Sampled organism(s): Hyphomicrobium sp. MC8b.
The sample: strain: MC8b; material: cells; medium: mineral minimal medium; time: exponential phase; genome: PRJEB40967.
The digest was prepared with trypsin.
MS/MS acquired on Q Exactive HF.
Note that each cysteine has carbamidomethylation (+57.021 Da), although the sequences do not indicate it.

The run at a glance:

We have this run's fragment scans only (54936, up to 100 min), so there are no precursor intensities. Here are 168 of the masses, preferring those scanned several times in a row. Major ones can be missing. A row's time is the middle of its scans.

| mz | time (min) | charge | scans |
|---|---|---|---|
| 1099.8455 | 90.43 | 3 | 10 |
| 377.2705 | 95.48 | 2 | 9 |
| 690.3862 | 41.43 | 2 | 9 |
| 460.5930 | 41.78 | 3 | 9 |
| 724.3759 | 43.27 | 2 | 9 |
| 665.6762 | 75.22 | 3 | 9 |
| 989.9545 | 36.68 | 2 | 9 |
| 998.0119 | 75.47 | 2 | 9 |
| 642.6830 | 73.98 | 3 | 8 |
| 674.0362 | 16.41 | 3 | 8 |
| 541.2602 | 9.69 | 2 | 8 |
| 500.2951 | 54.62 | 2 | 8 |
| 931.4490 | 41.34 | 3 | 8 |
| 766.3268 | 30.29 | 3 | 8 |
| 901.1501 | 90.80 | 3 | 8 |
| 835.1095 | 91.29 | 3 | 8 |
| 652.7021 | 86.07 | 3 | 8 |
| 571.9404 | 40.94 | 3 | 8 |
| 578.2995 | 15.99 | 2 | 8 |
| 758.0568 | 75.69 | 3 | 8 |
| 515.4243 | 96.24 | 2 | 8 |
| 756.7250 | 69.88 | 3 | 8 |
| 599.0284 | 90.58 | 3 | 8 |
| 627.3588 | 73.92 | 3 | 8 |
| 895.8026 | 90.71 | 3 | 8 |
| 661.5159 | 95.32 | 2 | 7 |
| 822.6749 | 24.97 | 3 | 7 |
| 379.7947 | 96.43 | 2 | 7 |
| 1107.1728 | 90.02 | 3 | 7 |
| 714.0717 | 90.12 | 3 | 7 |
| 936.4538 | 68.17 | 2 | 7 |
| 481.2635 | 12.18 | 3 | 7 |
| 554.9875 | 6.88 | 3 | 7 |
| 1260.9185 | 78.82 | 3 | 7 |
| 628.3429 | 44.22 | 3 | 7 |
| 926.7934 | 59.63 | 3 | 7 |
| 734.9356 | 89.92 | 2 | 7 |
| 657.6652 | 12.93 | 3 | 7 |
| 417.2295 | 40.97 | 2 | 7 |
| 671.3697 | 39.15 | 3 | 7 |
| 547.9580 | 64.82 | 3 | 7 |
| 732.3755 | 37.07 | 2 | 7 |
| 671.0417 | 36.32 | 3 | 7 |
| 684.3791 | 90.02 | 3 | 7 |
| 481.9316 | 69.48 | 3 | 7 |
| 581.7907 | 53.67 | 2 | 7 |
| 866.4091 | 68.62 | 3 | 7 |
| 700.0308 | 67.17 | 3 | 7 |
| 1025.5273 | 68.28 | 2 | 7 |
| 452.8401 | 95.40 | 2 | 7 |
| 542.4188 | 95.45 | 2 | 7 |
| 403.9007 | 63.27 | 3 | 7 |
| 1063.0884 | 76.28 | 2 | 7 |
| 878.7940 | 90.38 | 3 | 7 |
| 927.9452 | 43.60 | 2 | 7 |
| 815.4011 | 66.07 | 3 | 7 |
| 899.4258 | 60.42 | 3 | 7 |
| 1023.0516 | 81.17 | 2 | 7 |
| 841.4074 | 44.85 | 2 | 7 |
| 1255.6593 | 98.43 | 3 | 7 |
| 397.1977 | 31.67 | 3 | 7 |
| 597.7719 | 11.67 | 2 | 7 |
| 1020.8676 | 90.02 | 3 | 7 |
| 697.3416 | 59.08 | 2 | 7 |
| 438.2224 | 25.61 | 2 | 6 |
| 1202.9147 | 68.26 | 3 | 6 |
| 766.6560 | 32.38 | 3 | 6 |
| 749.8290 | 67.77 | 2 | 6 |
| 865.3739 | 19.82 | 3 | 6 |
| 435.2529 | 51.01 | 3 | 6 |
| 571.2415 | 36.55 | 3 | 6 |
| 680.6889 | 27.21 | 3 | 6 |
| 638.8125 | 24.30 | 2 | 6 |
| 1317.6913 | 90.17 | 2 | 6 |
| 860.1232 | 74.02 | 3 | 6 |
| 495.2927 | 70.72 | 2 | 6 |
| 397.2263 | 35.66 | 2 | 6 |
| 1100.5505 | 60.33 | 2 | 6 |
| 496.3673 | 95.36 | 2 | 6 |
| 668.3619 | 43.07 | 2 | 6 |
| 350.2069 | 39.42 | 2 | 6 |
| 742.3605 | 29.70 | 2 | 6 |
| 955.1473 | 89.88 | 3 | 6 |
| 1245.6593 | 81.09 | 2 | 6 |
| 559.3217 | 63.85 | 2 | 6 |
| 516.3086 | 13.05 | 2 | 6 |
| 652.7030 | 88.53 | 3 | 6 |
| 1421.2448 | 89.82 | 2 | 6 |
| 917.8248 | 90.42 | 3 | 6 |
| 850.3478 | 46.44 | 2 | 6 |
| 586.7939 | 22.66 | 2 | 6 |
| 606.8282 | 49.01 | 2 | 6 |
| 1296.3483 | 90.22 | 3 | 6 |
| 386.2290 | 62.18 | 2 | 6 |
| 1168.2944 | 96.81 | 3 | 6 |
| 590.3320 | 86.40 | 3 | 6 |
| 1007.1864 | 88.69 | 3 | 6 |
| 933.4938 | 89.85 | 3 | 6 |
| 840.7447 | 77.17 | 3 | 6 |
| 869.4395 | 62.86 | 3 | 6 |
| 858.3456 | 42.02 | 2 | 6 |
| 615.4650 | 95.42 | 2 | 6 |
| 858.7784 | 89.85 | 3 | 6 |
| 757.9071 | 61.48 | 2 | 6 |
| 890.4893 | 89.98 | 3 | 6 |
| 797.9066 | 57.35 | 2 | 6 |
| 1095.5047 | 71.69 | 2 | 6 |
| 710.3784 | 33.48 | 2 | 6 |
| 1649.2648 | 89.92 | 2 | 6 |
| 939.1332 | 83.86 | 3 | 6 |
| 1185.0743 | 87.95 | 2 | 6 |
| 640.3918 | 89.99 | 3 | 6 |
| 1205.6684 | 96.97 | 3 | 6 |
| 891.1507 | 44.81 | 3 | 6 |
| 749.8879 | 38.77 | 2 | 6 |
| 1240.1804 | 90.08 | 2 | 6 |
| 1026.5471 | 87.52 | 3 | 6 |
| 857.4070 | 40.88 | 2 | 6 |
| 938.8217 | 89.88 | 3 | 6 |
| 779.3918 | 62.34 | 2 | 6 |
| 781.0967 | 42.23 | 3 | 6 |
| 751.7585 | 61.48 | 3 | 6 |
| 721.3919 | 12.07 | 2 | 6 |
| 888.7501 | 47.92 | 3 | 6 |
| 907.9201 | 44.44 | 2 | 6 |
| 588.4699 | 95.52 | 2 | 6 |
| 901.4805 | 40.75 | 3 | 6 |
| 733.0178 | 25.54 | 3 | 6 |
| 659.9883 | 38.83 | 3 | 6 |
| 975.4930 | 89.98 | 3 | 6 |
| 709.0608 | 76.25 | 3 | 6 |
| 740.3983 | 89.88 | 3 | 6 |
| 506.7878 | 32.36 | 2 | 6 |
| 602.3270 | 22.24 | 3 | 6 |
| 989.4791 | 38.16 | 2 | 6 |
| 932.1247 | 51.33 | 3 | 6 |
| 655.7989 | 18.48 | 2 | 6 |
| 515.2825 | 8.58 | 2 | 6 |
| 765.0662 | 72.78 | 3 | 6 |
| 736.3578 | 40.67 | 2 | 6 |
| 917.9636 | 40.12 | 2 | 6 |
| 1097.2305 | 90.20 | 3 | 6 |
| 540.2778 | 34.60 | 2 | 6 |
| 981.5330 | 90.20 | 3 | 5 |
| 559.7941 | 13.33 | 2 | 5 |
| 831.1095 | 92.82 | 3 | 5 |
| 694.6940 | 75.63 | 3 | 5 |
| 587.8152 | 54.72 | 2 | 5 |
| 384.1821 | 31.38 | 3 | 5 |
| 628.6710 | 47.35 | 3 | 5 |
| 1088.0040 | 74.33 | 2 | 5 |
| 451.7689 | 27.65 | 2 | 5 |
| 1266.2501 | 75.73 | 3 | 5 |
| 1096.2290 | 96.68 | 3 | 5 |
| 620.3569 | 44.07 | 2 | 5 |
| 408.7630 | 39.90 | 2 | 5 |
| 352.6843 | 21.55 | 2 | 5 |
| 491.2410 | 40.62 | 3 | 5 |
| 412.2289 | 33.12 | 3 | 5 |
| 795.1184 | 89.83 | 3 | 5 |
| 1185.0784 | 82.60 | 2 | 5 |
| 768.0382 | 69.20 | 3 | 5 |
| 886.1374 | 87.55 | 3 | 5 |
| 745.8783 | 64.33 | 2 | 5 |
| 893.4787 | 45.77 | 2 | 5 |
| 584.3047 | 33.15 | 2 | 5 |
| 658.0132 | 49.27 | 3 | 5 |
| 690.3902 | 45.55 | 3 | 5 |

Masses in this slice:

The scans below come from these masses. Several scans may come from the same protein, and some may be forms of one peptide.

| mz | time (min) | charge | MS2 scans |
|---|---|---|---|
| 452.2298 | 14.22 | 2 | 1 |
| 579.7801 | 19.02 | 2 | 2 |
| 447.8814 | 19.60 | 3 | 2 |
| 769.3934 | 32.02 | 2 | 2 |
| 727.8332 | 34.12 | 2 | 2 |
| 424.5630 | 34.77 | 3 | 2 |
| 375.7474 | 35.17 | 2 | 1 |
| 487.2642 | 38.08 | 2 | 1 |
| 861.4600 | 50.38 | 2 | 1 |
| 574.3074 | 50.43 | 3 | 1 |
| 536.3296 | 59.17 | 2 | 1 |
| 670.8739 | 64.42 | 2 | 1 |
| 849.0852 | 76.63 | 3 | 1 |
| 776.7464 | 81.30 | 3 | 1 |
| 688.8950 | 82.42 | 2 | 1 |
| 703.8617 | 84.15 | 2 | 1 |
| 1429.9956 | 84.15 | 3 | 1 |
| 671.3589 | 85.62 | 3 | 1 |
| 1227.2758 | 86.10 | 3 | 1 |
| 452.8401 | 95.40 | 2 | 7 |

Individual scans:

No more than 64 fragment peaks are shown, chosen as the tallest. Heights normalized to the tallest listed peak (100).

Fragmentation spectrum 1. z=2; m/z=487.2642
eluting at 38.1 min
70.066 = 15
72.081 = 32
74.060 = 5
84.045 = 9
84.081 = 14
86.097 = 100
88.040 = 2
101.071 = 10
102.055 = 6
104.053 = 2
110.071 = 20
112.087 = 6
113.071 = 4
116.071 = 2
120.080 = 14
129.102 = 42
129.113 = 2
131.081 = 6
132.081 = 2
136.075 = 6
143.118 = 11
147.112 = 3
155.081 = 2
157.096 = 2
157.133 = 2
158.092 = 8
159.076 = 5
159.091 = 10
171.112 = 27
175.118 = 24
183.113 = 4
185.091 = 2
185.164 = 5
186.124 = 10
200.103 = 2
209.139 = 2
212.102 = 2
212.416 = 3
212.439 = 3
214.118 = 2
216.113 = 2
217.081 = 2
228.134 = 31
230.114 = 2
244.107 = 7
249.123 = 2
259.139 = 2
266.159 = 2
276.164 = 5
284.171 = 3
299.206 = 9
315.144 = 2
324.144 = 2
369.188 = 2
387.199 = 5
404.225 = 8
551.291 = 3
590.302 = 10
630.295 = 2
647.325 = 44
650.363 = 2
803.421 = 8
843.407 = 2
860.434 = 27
Fragment assignments:
imm(V): 72.081
imm(T): 74.060
imm(Q-NH3): 84.045
imm(L/I): 86.097
imm(Q): 101.071
imm(R-NH3): 112.087
internal GV-CO: 129.102
imm(R): 129.113
a2: 143.118
internal GV: 157.096
y1-NH3: 158.092
imm(W): 159.091
b2: 171.112
y1: 175.118
internal QT-H2O: 212.102
internal GGV: 214.118
internal GW-CO: 216.113
b3: 228.134
internal QT: 230.114
internal GW: 244.107
y2-NH3: 259.139
y2: 276.164
internal WQ: 315.144
y3-NH3: 387.199
y3: 404.225
y4: 590.302
y5-NH3: 630.295
y5: 647.325
y7: 803.421
y8-NH3: 843.407
y8: 860.434
Leading candidate: LGGVGWQTR - very high, 99%
From: Transcription-repair-coupling factor (mfd, A0A1I7NV52, Hyphomicrobium facile)

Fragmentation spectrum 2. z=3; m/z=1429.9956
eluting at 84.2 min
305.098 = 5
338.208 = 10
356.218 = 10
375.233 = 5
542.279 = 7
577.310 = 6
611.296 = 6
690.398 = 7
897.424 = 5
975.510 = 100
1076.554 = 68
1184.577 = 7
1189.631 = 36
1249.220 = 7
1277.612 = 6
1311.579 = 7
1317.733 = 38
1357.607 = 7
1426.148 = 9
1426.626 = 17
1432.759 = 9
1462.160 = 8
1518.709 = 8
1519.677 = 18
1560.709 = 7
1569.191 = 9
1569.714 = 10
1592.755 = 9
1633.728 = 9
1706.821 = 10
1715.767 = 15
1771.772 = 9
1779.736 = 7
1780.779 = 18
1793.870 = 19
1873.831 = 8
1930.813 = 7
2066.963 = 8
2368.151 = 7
Fragment assignments:
b3-H2O: 338.208
b3: 356.218
y3: 375.233
b5: 542.279
y5: 577.310
b6-H2O: 611.296
y6: 690.398
y16^2: 897.424
y9: 975.510
y10: 1076.554
y21^2: 1184.577
y11: 1189.631
y23^2: 1277.612
y12: 1317.733
y24^2: 1357.607
y25^2: 1426.148
y13: 1432.759
y27^2: 1518.709
y29^2: 1633.728
y15: 1706.821
b15-NH3: 1715.767
y16: 1793.870
y18: 2066.963
y21: 2368.151
Leading candidate: ELIADSVEYMVNAHCADAMVCISNCDKITPGMLMASLR picked at isotope +2 - moderate, 80% / ELIADSVEYMVN(deam)AHCADAMVCISNCDKITPGMLMASLR picked at isotope +1 - very low, 15%

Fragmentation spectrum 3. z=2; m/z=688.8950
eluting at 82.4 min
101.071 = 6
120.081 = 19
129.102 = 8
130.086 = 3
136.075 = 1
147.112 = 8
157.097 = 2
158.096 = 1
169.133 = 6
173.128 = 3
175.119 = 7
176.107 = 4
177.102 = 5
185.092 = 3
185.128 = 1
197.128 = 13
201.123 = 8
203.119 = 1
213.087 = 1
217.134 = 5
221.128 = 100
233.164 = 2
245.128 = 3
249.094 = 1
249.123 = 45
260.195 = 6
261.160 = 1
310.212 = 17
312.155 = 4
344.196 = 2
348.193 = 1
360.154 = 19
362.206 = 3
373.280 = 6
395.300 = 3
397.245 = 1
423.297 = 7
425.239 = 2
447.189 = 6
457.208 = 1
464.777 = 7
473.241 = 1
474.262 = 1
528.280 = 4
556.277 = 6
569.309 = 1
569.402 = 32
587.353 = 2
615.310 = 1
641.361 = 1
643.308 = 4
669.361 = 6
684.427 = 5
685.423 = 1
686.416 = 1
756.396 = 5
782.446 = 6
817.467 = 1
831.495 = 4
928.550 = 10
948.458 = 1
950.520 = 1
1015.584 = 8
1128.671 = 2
Fragment assignments:
imm(F): 120.081
y1-H2O: 129.102
y1-NH3: 130.086
y1: 147.112
internal SP-CO: 157.097
internal PV-CO: 169.133
internal IS-CO: 173.128
internal SP: 185.092
internal PV: 197.128
internal IS: 201.123
internal DP: 213.087
internal PF-CO: 217.134
a2: 221.128
internal FI-CO: 233.164
internal PF: 245.128
b2: 249.123
y2: 260.195
internal FI: 261.160
internal PVI: 310.212
internal DPV: 312.155
b3-H2O: 344.196
internal FIS: 348.193
internal PFD: 360.154
b3: 362.206
y3: 373.280
internal PVIL: 423.297
internal DPVI: 425.239
internal SPFD: 447.189
internal PFDP: 457.208
y8^2: 464.777
b5-H2O: 528.280
internal PFDPV: 556.277
y5: 569.402
internal PFDPVI: 669.361
y6: 684.427
y7: 831.495
y8: 928.550
y9: 1015.584
y10: 1128.671
Leading candidate: TFISPFDPVILK - very high, 99%
From: Transcription-repair-coupling factor (mfd, A0A1I7NV52, Hyphomicrobium facile)

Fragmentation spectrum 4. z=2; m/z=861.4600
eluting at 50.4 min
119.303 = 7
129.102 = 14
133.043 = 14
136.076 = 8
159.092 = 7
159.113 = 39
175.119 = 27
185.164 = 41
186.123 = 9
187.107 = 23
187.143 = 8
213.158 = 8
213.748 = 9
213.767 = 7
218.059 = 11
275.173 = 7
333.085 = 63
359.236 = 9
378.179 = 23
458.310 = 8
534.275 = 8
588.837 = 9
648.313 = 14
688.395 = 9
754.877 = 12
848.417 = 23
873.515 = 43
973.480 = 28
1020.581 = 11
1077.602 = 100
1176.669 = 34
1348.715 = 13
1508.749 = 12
Fragment assignments:
imm(C(cam)): 133.043
y1: 175.119
a2: 185.164
internal GK: 186.123
b2: 213.158
internal CG: 218.059
internal CGD: 333.085
y3: 359.236
y4: 458.310
y11^2: 588.837
y6: 688.395
y14^2: 754.877
y8: 873.515
y9: 1020.581
y10: 1077.602
y11: 1176.669
y13: 1348.715
y14: 1508.749
Leading candidate: LVCGDVGFGKTEVAIR picked at isotope +1 - low, 50% / LVCGDVGFGKTEVALR picked at isotope +1 - low, 50%
From: Transcription-repair-coupling factor (mfd, A0A1I7NV52, Hyphomicrobium facile)

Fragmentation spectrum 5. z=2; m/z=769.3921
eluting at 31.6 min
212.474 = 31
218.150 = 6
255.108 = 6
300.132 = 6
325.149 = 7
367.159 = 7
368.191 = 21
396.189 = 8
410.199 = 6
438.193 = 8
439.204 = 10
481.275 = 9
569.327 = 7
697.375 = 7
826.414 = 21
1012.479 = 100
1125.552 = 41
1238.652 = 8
Fragment assignments:
b4: 300.132
b5-NH3: 396.189
y6: 697.375
y7: 826.414
y9: 1012.479
y10: 1125.552
y11: 1238.652
Leading candidate: GAGNLLGEEQSGHIR - high, 90%
From: a variant or close relative of Transcription-repair-coupling factor (mfd, A0A1I7NV52, Hyphomicrobium facile)

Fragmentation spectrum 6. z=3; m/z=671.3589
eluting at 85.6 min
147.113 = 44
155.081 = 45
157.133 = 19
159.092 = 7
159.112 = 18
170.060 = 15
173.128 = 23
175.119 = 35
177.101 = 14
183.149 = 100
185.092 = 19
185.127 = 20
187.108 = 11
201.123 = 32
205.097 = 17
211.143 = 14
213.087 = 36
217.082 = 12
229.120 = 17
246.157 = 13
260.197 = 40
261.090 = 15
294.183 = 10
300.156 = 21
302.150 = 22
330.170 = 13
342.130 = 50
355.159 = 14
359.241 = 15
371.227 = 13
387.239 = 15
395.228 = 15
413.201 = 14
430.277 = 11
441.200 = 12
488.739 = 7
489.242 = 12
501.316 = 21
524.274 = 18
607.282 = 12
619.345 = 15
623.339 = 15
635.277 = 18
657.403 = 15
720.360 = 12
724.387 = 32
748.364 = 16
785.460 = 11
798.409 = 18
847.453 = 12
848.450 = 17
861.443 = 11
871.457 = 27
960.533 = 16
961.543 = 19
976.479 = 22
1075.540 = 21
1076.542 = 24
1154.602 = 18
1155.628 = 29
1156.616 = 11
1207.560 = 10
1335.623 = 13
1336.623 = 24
Fragment assignments:
y1: 147.113
a2: 177.101
b2: 205.097
y2: 260.197
b3: 302.150
y3-H2O: 371.227
y5: 619.345
y7: 847.453
y7 13C: 848.450
y8: 960.533
y8 13C: 961.543
y10: 1154.602
Leading candidate: FGPLPDEVGHLLDVMEIK picked at isotope +3 - high, 85%
From: a variant or close relative of Transcription-repair-coupling factor (mfd, A0A1I7NV52, Hyphomicrobium facile)

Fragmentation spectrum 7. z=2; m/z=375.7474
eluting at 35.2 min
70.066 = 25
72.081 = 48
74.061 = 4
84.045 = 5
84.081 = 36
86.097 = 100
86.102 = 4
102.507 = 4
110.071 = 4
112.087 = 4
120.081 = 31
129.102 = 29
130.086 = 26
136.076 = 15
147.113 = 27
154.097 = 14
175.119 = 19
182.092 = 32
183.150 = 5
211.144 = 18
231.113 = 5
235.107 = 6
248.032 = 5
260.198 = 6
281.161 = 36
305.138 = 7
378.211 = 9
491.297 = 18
Fragment assignments: no ion series assigned
Leading candidate: unknown

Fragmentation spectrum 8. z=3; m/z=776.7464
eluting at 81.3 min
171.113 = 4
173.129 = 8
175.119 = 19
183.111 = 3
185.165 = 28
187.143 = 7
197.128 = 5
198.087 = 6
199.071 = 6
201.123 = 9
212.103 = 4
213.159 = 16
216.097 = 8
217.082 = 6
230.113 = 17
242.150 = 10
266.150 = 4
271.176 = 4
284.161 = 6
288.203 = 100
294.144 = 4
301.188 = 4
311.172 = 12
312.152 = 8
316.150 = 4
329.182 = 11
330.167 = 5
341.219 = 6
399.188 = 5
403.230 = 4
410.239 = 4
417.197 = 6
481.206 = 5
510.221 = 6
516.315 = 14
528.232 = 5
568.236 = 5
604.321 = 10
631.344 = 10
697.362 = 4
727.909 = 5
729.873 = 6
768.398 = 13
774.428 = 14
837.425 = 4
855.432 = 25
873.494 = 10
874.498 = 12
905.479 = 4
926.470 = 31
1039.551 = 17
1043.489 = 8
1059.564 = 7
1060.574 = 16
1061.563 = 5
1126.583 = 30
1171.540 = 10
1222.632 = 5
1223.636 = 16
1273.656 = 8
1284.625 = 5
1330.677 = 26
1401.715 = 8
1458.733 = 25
Fragment assignments:
internal LG: 171.113
internal SL-CO: 173.129
y1: 175.119
internal SL-H2O: 183.111
a2: 185.165
internal QS-H2O: 198.087
internal DT-H2O: 199.071
internal SL: 201.123
b2: 213.159
internal QS: 216.097
internal DT: 217.082
internal LQ: 242.150
y2-NH3: 271.176
y2: 288.203
internal LQS-H2O: 311.172
internal SLD: 316.150
internal LQS: 329.182
internal LDT: 330.167
b3: 341.219
y3: 403.230
b4-H2O: 410.239
internal SLDT: 417.197
internal HDLD: 481.206
y4: 516.315
y5: 631.344
y14^2: 729.873
y6: 768.398
y7-H2O: 837.425
y7: 855.432
y8: 926.470
y9: 1039.551
y10: 1126.583
y11: 1273.656
y12: 1330.677
y13: 1401.715
y14: 1458.733
Leading candidate: VLQSLDTLGAGFSLASHDLDIR - very high, 99%
From: Transcription-repair-coupling factor (mfd, A0A1I7NV52, Hyphomicrobium facile)

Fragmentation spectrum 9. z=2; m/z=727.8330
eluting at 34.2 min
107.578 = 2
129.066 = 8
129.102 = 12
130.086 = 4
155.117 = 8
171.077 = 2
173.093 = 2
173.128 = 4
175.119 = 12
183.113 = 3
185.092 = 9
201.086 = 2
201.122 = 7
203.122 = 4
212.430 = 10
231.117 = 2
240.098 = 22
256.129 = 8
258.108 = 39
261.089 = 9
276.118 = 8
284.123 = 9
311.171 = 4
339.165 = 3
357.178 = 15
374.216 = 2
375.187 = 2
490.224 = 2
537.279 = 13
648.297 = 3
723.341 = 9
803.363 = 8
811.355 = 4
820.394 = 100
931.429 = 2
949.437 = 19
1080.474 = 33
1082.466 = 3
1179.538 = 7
Fragment assignments:
internal TV-CO: 173.128
y1: 175.119
internal TV-H2O: 183.113
internal TV: 201.122
internal VM-CO: 203.122
internal VM: 231.117
b3-H2O: 258.108
internal ME: 261.089
b3: 276.118
internal EPG: 284.123
b4-H2O: 357.178
y3: 374.216
b4: 375.187
y4: 537.279
y6: 723.341
y7-NH3: 803.363
y7: 820.394
y8-H2O: 931.429
y8: 949.437
y9: 1080.474
y10: 1179.538
Leading candidate: SSTVMEPGEYAQR - very high, 99%
From: Transcription-repair-coupling factor (mfd, A0A1I7NV52, Hyphomicrobium facile)

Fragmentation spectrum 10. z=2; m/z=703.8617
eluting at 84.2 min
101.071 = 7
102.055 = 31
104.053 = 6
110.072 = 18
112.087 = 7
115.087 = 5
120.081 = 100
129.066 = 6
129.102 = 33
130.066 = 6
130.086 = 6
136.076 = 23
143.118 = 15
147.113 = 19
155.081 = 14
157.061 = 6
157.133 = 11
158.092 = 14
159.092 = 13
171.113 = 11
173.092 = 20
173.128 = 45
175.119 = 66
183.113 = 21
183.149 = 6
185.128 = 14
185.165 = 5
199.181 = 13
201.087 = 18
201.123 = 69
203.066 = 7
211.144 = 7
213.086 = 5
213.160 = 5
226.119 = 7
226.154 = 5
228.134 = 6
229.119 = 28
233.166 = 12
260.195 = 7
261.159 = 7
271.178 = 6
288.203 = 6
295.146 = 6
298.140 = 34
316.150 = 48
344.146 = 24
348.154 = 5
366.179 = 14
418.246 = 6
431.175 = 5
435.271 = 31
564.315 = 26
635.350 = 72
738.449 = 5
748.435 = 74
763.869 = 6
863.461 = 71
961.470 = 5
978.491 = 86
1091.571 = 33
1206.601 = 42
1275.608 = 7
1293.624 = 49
Fragment assignments:
imm(E): 102.055
imm(R-NH3): 112.087
imm(F): 120.081
internal IA-CO: 157.133
y1-NH3: 158.092
internal AE-CO: 173.092
a2: 173.128
y1: 175.119
b2-H2O: 183.113
internal IA: 185.128
internal AE: 201.087
b2: 201.123
internal SD: 203.066
internal DL: 229.119
internal FL-CO: 233.166
internal FL: 261.159
y2-NH3: 271.178
y2: 288.203
b3-H2O: 298.140
b3: 316.150
internal DLD: 344.146
internal AEF: 348.154
y3-NH3: 418.246
internal SDLD: 431.175
y3: 435.271
y4: 564.315
y5: 635.350
y6: 748.435
y7: 863.461
y8-NH3: 961.470
y8: 978.491
y9: 1091.571
y10: 1206.601
y11: 1293.624
Leading candidate: ISDLDDIAEFLR - very high, 99%
From: a variant or close relative of Transcription-repair-coupling factor (mfd, A0A1I7NV52, Hyphomicrobium facile)

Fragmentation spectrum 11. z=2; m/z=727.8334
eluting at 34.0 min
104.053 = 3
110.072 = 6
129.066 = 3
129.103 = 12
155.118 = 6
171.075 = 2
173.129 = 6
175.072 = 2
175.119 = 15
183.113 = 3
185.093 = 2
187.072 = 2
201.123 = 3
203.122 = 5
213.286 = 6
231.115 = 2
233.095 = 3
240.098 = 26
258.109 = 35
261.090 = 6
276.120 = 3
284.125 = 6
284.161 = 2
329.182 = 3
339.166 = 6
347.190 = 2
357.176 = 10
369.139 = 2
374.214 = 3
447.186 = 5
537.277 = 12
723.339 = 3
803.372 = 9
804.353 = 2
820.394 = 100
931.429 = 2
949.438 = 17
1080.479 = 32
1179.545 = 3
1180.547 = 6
The same precursor as scan 9 and at about the same time. Shared peaks include scan 9's y1, y3, y4, y6, y7, y8, y9 and y10.
Fragment assignments:
imm(M): 104.053
internal TV-CO: 173.129
b2: 175.072
y1: 175.119
internal TV-H2O: 183.113
internal GE: 187.072
internal TV: 201.123
internal VM-CO: 203.122
internal VM: 231.115
internal ME-CO: 233.095
b3-H2O: 258.109
internal ME: 261.090
b3: 276.120
internal EPG: 284.125
b4-H2O: 357.176
y3: 374.214
internal PGEY: 447.186
y4: 537.277
y6: 723.339
y7-NH3: 803.372
y7: 820.394
y8-H2O: 931.429
y8: 949.438
y9: 1080.479
y10: 1179.545
Leading candidate: SSTVMEPGEYAQR - very high, 99%
From: Transcription-repair-coupling factor (mfd, A0A1I7NV52, Hyphomicrobium facile)

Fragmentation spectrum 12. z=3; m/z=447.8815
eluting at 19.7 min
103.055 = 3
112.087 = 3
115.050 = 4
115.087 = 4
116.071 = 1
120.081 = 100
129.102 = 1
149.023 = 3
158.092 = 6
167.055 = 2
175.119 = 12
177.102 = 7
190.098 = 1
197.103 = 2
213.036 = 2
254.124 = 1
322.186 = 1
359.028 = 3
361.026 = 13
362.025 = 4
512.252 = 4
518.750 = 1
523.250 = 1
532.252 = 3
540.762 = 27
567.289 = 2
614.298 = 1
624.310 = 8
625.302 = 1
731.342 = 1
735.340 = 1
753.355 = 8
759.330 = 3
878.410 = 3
Fragment assignments:
imm(R-NH3): 112.087
b2: 115.050
imm(F): 120.081
y1-NH3: 158.092
y1: 175.119
y2: 322.186
y10^2: 512.252
y11-NH3^2: 532.252
y11^2: 540.762
y5: 567.289
y12^2: 614.298
y6: 624.310
y7-H2O: 735.340
y7: 753.355
Leading candidate: GGFGGGREGGSTFR - very high, 98%

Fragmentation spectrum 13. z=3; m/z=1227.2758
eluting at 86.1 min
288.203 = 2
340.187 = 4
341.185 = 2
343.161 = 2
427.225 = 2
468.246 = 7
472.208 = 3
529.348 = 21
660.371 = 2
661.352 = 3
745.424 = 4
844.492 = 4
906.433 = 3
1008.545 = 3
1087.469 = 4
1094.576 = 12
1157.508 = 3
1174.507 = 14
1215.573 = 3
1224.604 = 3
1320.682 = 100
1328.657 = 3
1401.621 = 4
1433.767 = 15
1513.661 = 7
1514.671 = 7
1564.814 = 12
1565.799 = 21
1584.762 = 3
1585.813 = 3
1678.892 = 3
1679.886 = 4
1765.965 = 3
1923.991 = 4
Fragment assignments:
y2: 288.203
internal PEI: 340.187
b4: 343.161
internal PEIQ: 468.246
b5: 472.208
y4: 529.348
b17^2: 906.433
b10: 1087.469
b11: 1174.507
y11: 1320.682
y12: 1433.767
b14: 1513.661
b14 13C: 1514.671
y13: 1564.814
Leading candidate: GGDLEADDKWSPEIQLGTSIMIP(ox)ETYVADLQLR picked at isotope +3 - high, 90%
From: Transcription-repair-coupling factor (mfd, A0A1I7NV52, Hyphomicrobium facile)

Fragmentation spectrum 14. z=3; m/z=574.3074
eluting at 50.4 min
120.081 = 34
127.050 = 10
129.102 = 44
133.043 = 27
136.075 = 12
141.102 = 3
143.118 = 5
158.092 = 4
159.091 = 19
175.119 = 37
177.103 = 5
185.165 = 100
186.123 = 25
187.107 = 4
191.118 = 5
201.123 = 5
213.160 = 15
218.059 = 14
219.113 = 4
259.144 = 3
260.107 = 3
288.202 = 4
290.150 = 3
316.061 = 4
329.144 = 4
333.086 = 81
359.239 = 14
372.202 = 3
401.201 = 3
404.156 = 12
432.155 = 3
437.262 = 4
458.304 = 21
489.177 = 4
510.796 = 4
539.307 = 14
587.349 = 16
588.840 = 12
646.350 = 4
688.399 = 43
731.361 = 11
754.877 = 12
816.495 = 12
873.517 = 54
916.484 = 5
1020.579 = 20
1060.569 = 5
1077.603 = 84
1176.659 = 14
Fragment assignments:
imm(F): 120.081
imm(C(cam)): 133.043
y1-NH3: 158.092
y1: 175.119
a2: 185.165
internal GK: 186.123
b2: 213.160
internal CG: 218.059
internal VC: 260.107
y2: 288.202
internal GDVG: 329.144
internal CGD: 333.086
y3: 359.239
internal TEVA: 401.201
internal VCGD: 432.155
y8^2: 437.262
y4: 458.304
y9^2: 510.796
y10^2: 539.307
y5: 587.349
y11^2: 588.840
y12^2: 646.350
y6: 688.399
y14^2: 754.877
y7: 816.495
y8: 873.517
y9: 1020.579
y10-NH3: 1060.569
y10: 1077.603
y11: 1176.659
Leading candidate: LVCGDVGFGKTEVAIR - low, 50% / LVCGDVGFGKTEVALR - low, 50%
From: Transcription-repair-coupling factor (mfd, A0A1I7NV52, Hyphomicrobium facile)

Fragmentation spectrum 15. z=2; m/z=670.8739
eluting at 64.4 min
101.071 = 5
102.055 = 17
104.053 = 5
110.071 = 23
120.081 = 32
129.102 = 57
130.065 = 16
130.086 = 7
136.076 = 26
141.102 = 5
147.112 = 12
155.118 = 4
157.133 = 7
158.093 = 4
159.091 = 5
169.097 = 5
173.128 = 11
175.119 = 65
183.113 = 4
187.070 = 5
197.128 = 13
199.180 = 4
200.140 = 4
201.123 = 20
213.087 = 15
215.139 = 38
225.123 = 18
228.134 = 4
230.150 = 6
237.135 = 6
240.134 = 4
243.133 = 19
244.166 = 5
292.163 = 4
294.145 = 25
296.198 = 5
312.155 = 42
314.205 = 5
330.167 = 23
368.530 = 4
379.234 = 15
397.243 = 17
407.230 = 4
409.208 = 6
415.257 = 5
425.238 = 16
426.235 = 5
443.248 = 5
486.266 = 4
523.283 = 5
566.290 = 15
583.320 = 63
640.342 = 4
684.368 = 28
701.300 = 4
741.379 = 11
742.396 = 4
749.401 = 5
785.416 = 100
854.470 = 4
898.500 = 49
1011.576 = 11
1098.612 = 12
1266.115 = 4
Fragment assignments:
a1: 102.055
y1-NH3: 158.093
internal LS-CO: 173.128
y1: 175.119
internal LS-H2O: 183.113
internal PV: 197.128
internal LS: 201.123
a2: 215.139
b2-H2O: 225.123
b2: 243.133
internal LSL-H2O: 296.198
b3-H2O: 312.155
internal LSL: 314.205
b3: 330.167
internal PPVD: 409.208
a4: 415.257
b4-H2O: 425.238
b4: 443.248
y4: 486.266
y5-NH3: 566.290
y5: 583.320
y6: 684.368
y7: 785.416
y8: 898.500
y9: 1011.576
y10: 1098.612
Leading candidate: ELSLITTPPVDR - very high, 99%
From: Transcription-repair-coupling factor (mfd, A0A1I7NV52, Hyphomicrobium facile)

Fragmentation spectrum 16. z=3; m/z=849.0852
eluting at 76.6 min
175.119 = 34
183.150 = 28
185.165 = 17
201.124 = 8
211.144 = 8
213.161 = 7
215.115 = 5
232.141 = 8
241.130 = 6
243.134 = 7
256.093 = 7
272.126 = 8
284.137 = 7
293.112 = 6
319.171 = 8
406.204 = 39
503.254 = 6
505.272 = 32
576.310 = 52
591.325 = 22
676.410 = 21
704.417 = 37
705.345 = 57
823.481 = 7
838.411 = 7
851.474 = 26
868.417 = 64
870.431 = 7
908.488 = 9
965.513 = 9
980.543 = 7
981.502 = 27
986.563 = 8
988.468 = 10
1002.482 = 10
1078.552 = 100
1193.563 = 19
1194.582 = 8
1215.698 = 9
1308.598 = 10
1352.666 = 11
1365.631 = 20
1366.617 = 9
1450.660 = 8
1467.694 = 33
Fragment assignments:
y1: 175.119
internal PL-CO: 183.150
internal PL: 211.144
y2-NH3: 215.115
y2: 232.141
b2-NH3: 241.130
internal YE: 293.112
y3: 319.171
y4: 406.204
b4-NH3: 503.254
y5: 505.272
y6: 576.310
b5: 591.325
a6: 676.410
b6: 704.417
y7: 705.345
a7: 823.481
b7: 851.474
y8: 868.417
b8: 908.488
b9: 965.513
y9: 981.502
y10: 1078.552
y11: 1193.563
y12: 1308.598
b13: 1352.666
y13: 1365.631
b14-NH3: 1450.660
b14: 1467.694
Leading candidate: TRYVALFGGNTGDDPLYEAVSSGR - very high, 99%
From: a variant or close relative of Transcription-repair-coupling factor (mfd, A0A1I7NV52, Hyphomicrobium facile)

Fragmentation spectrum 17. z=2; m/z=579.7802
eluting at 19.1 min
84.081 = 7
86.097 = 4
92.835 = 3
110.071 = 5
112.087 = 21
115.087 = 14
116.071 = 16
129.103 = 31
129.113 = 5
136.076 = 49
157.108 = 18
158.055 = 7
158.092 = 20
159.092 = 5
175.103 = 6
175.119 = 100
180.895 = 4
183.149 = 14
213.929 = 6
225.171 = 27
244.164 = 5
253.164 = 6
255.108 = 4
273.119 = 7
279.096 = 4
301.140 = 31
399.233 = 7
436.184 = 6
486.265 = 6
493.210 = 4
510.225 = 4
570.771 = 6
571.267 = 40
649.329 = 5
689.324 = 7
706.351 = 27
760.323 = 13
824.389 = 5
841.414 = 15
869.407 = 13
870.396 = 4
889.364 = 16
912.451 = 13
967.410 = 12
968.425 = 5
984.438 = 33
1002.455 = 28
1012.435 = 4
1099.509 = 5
Fragment assignments:
imm(L/I): 86.097
imm(R-NH3): 112.087
a1: 129.113
imm(Y): 136.076
y1-H2O: 157.108
y1-NH3: 158.092
y1: 175.119
b2-NH3: 253.164
y2-NH3: 273.119
internal YD: 279.096
b3: 399.233
y3-NH3: 436.184
b4: 486.265
y4: 510.225
prec-H2O^2: 570.771
prec-NH3^2: 571.267
b5: 649.329
b6-NH3: 689.324
b6: 706.351
y6: 760.323
a7: 841.414
b7: 869.407
y7: 889.364
b8-NH3: 967.410
b8: 984.438
y8: 1002.455
Leading candidate: RLESYGYDR - very high, 99%
From: Transcription-repair-coupling factor (mfd, A0A1I7NV52, Hyphomicrobium facile)

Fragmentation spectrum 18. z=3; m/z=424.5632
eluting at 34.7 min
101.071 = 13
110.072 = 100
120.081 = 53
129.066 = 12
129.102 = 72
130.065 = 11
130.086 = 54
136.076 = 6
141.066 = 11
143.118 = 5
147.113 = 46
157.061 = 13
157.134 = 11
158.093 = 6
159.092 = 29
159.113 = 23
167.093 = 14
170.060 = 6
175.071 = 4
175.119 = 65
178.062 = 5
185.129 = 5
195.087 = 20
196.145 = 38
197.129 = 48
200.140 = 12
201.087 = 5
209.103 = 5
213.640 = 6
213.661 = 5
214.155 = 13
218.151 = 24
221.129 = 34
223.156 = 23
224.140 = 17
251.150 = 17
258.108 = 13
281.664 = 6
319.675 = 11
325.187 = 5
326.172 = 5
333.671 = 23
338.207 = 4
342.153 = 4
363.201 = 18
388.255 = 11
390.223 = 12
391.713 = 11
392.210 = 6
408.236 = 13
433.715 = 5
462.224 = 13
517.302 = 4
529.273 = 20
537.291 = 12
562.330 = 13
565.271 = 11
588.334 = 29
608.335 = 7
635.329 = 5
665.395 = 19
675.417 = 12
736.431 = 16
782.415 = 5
Fragment assignments: no ion series assigned
Leading candidate: unknown

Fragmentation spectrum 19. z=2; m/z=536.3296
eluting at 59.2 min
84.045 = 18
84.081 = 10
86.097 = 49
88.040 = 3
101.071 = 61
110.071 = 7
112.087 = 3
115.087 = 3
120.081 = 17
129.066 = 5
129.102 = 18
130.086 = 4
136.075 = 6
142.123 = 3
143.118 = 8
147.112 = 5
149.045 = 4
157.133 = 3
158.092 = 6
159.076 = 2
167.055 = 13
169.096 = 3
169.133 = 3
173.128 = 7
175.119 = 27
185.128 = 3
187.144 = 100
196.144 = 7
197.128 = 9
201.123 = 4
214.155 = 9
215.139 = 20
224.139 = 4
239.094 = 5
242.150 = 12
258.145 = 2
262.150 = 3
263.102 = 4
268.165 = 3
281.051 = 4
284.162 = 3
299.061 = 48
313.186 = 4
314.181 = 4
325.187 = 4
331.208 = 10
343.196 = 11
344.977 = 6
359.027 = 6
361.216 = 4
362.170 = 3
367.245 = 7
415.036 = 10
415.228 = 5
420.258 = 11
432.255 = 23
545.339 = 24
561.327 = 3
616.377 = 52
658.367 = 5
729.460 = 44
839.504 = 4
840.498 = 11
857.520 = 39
Fragment assignments:
imm(Q-NH3): 84.045
imm(L/I): 86.097
imm(Q): 101.071
imm(R-NH3): 112.087
internal LA-CO: 157.133
y1-NH3: 158.092
internal TG: 159.076
y1: 175.119
internal LA: 185.128
a2: 187.144
b2-H2O: 197.128
internal LQ-CO: 214.155
b2: 215.139
internal LQ: 242.150
internal TGV: 258.145
internal QLA: 313.186
y3-NH3: 314.181
b3-H2O: 325.187
y3: 331.208
b3: 343.196
y4-NH3: 415.228
y8-H2O^2: 420.258
y4: 432.255
y5: 545.339
y6: 616.377
y7: 729.460
y8-H2O: 839.504
y8-NH3: 840.498
y8: 857.520
Leading candidate: TLQLALTGVR - very high, 99%
From: Transcription-repair-coupling factor (mfd, A0A1I7NV52, Hyphomicrobium facile)

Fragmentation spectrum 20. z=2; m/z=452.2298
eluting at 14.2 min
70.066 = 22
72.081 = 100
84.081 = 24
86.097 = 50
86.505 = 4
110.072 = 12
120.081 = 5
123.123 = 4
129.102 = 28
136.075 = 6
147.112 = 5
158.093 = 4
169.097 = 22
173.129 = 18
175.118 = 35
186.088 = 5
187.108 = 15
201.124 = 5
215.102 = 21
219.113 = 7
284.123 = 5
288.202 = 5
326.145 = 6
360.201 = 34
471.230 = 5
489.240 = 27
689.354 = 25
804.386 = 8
Fragment assignments:
imm(V): 72.081
imm(L/I): 86.097
y1-NH3: 158.093
internal SL-CO: 173.129
y1: 175.118
internal GQ: 186.088
a2: 187.108
internal SL: 201.124
b2: 215.102
b3-H2O: 284.123
y3: 360.201
y4-H2O: 471.230
y4: 489.240
y6: 689.354
y7: 804.386
Leading candidate: VDSLEGQR - high, 90%
From: Transcription-repair-coupling factor (mfd, A0A1I7NV52, Hyphomicrobium facile)

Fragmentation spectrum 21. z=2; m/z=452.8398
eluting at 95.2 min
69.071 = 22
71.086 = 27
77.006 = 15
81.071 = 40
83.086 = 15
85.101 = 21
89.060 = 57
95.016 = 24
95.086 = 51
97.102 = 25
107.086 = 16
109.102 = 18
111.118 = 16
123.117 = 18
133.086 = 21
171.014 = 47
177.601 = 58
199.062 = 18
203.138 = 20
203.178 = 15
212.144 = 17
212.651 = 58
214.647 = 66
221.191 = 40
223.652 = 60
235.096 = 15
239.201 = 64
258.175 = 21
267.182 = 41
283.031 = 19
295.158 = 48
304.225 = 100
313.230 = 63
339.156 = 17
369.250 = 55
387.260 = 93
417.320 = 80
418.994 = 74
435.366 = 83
Fragment assignments: no ion series assigned
Leading candidate: unidentified

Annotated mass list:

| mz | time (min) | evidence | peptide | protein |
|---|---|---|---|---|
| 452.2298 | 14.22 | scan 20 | VDSLEGQR | mfd |
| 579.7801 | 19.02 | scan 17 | RLESYGYDR | mfd |
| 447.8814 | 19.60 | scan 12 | GGFGGGREGGSTFR | - |
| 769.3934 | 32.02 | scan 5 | GAGNLLGEEQSGHIR | a variant or close relative of mfd |
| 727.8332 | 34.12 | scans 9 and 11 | SSTVMEPGEYAQR | mfd |
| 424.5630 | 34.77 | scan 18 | unassigned | - |
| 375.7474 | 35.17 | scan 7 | unassigned | - |
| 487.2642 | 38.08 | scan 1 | LGGVGWQTR | mfd |
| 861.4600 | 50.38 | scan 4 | LVCGDVGFGKTEVAIR picked at isotope +1 (I or L uncertain) | mfd |
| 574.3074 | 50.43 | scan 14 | LVCGDVGFGKTEVAIR (I or L uncertain) | mfd |
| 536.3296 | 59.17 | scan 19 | TLQLALTGVR | mfd |
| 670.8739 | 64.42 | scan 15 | ELSLITTPPVDR | mfd |
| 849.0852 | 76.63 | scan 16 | TRYVALFGGNTGDDPLYEAVSSGR | a variant or close relative of mfd |
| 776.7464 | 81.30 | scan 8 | VLQSLDTLGAGFSLASHDLDIR | mfd |
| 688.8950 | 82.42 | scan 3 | TFISPFDPVILK | mfd |
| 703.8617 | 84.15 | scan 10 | ISDLDDIAEFLR | a variant or close relative of mfd |
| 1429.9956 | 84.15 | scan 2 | ELIADSVEYMVNAHCADAMVCISNCDKITPGMLMASLR picked at isotope +2 (uncertain) | - |
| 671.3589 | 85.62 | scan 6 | FGPLPDEVGHLLDVMEIK picked at isotope +3 | a variant or close relative of mfd |
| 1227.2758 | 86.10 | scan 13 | GGDLEADDKWSPEIQLGTSIMIP(ox)ETYVADLQLR picked at isotope +3 | mfd |
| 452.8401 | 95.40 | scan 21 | unassigned | - |

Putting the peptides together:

- Scans 1, 3, 4, 5, 6, 8, 9, 10, 11, 13, 14, 15, 16, 17, 19 and 20: 14 peptides of Transcription-repair-coupling factor (mfd, A0A1I7NV52, Hyphomicrobium facile) or of its close relatives.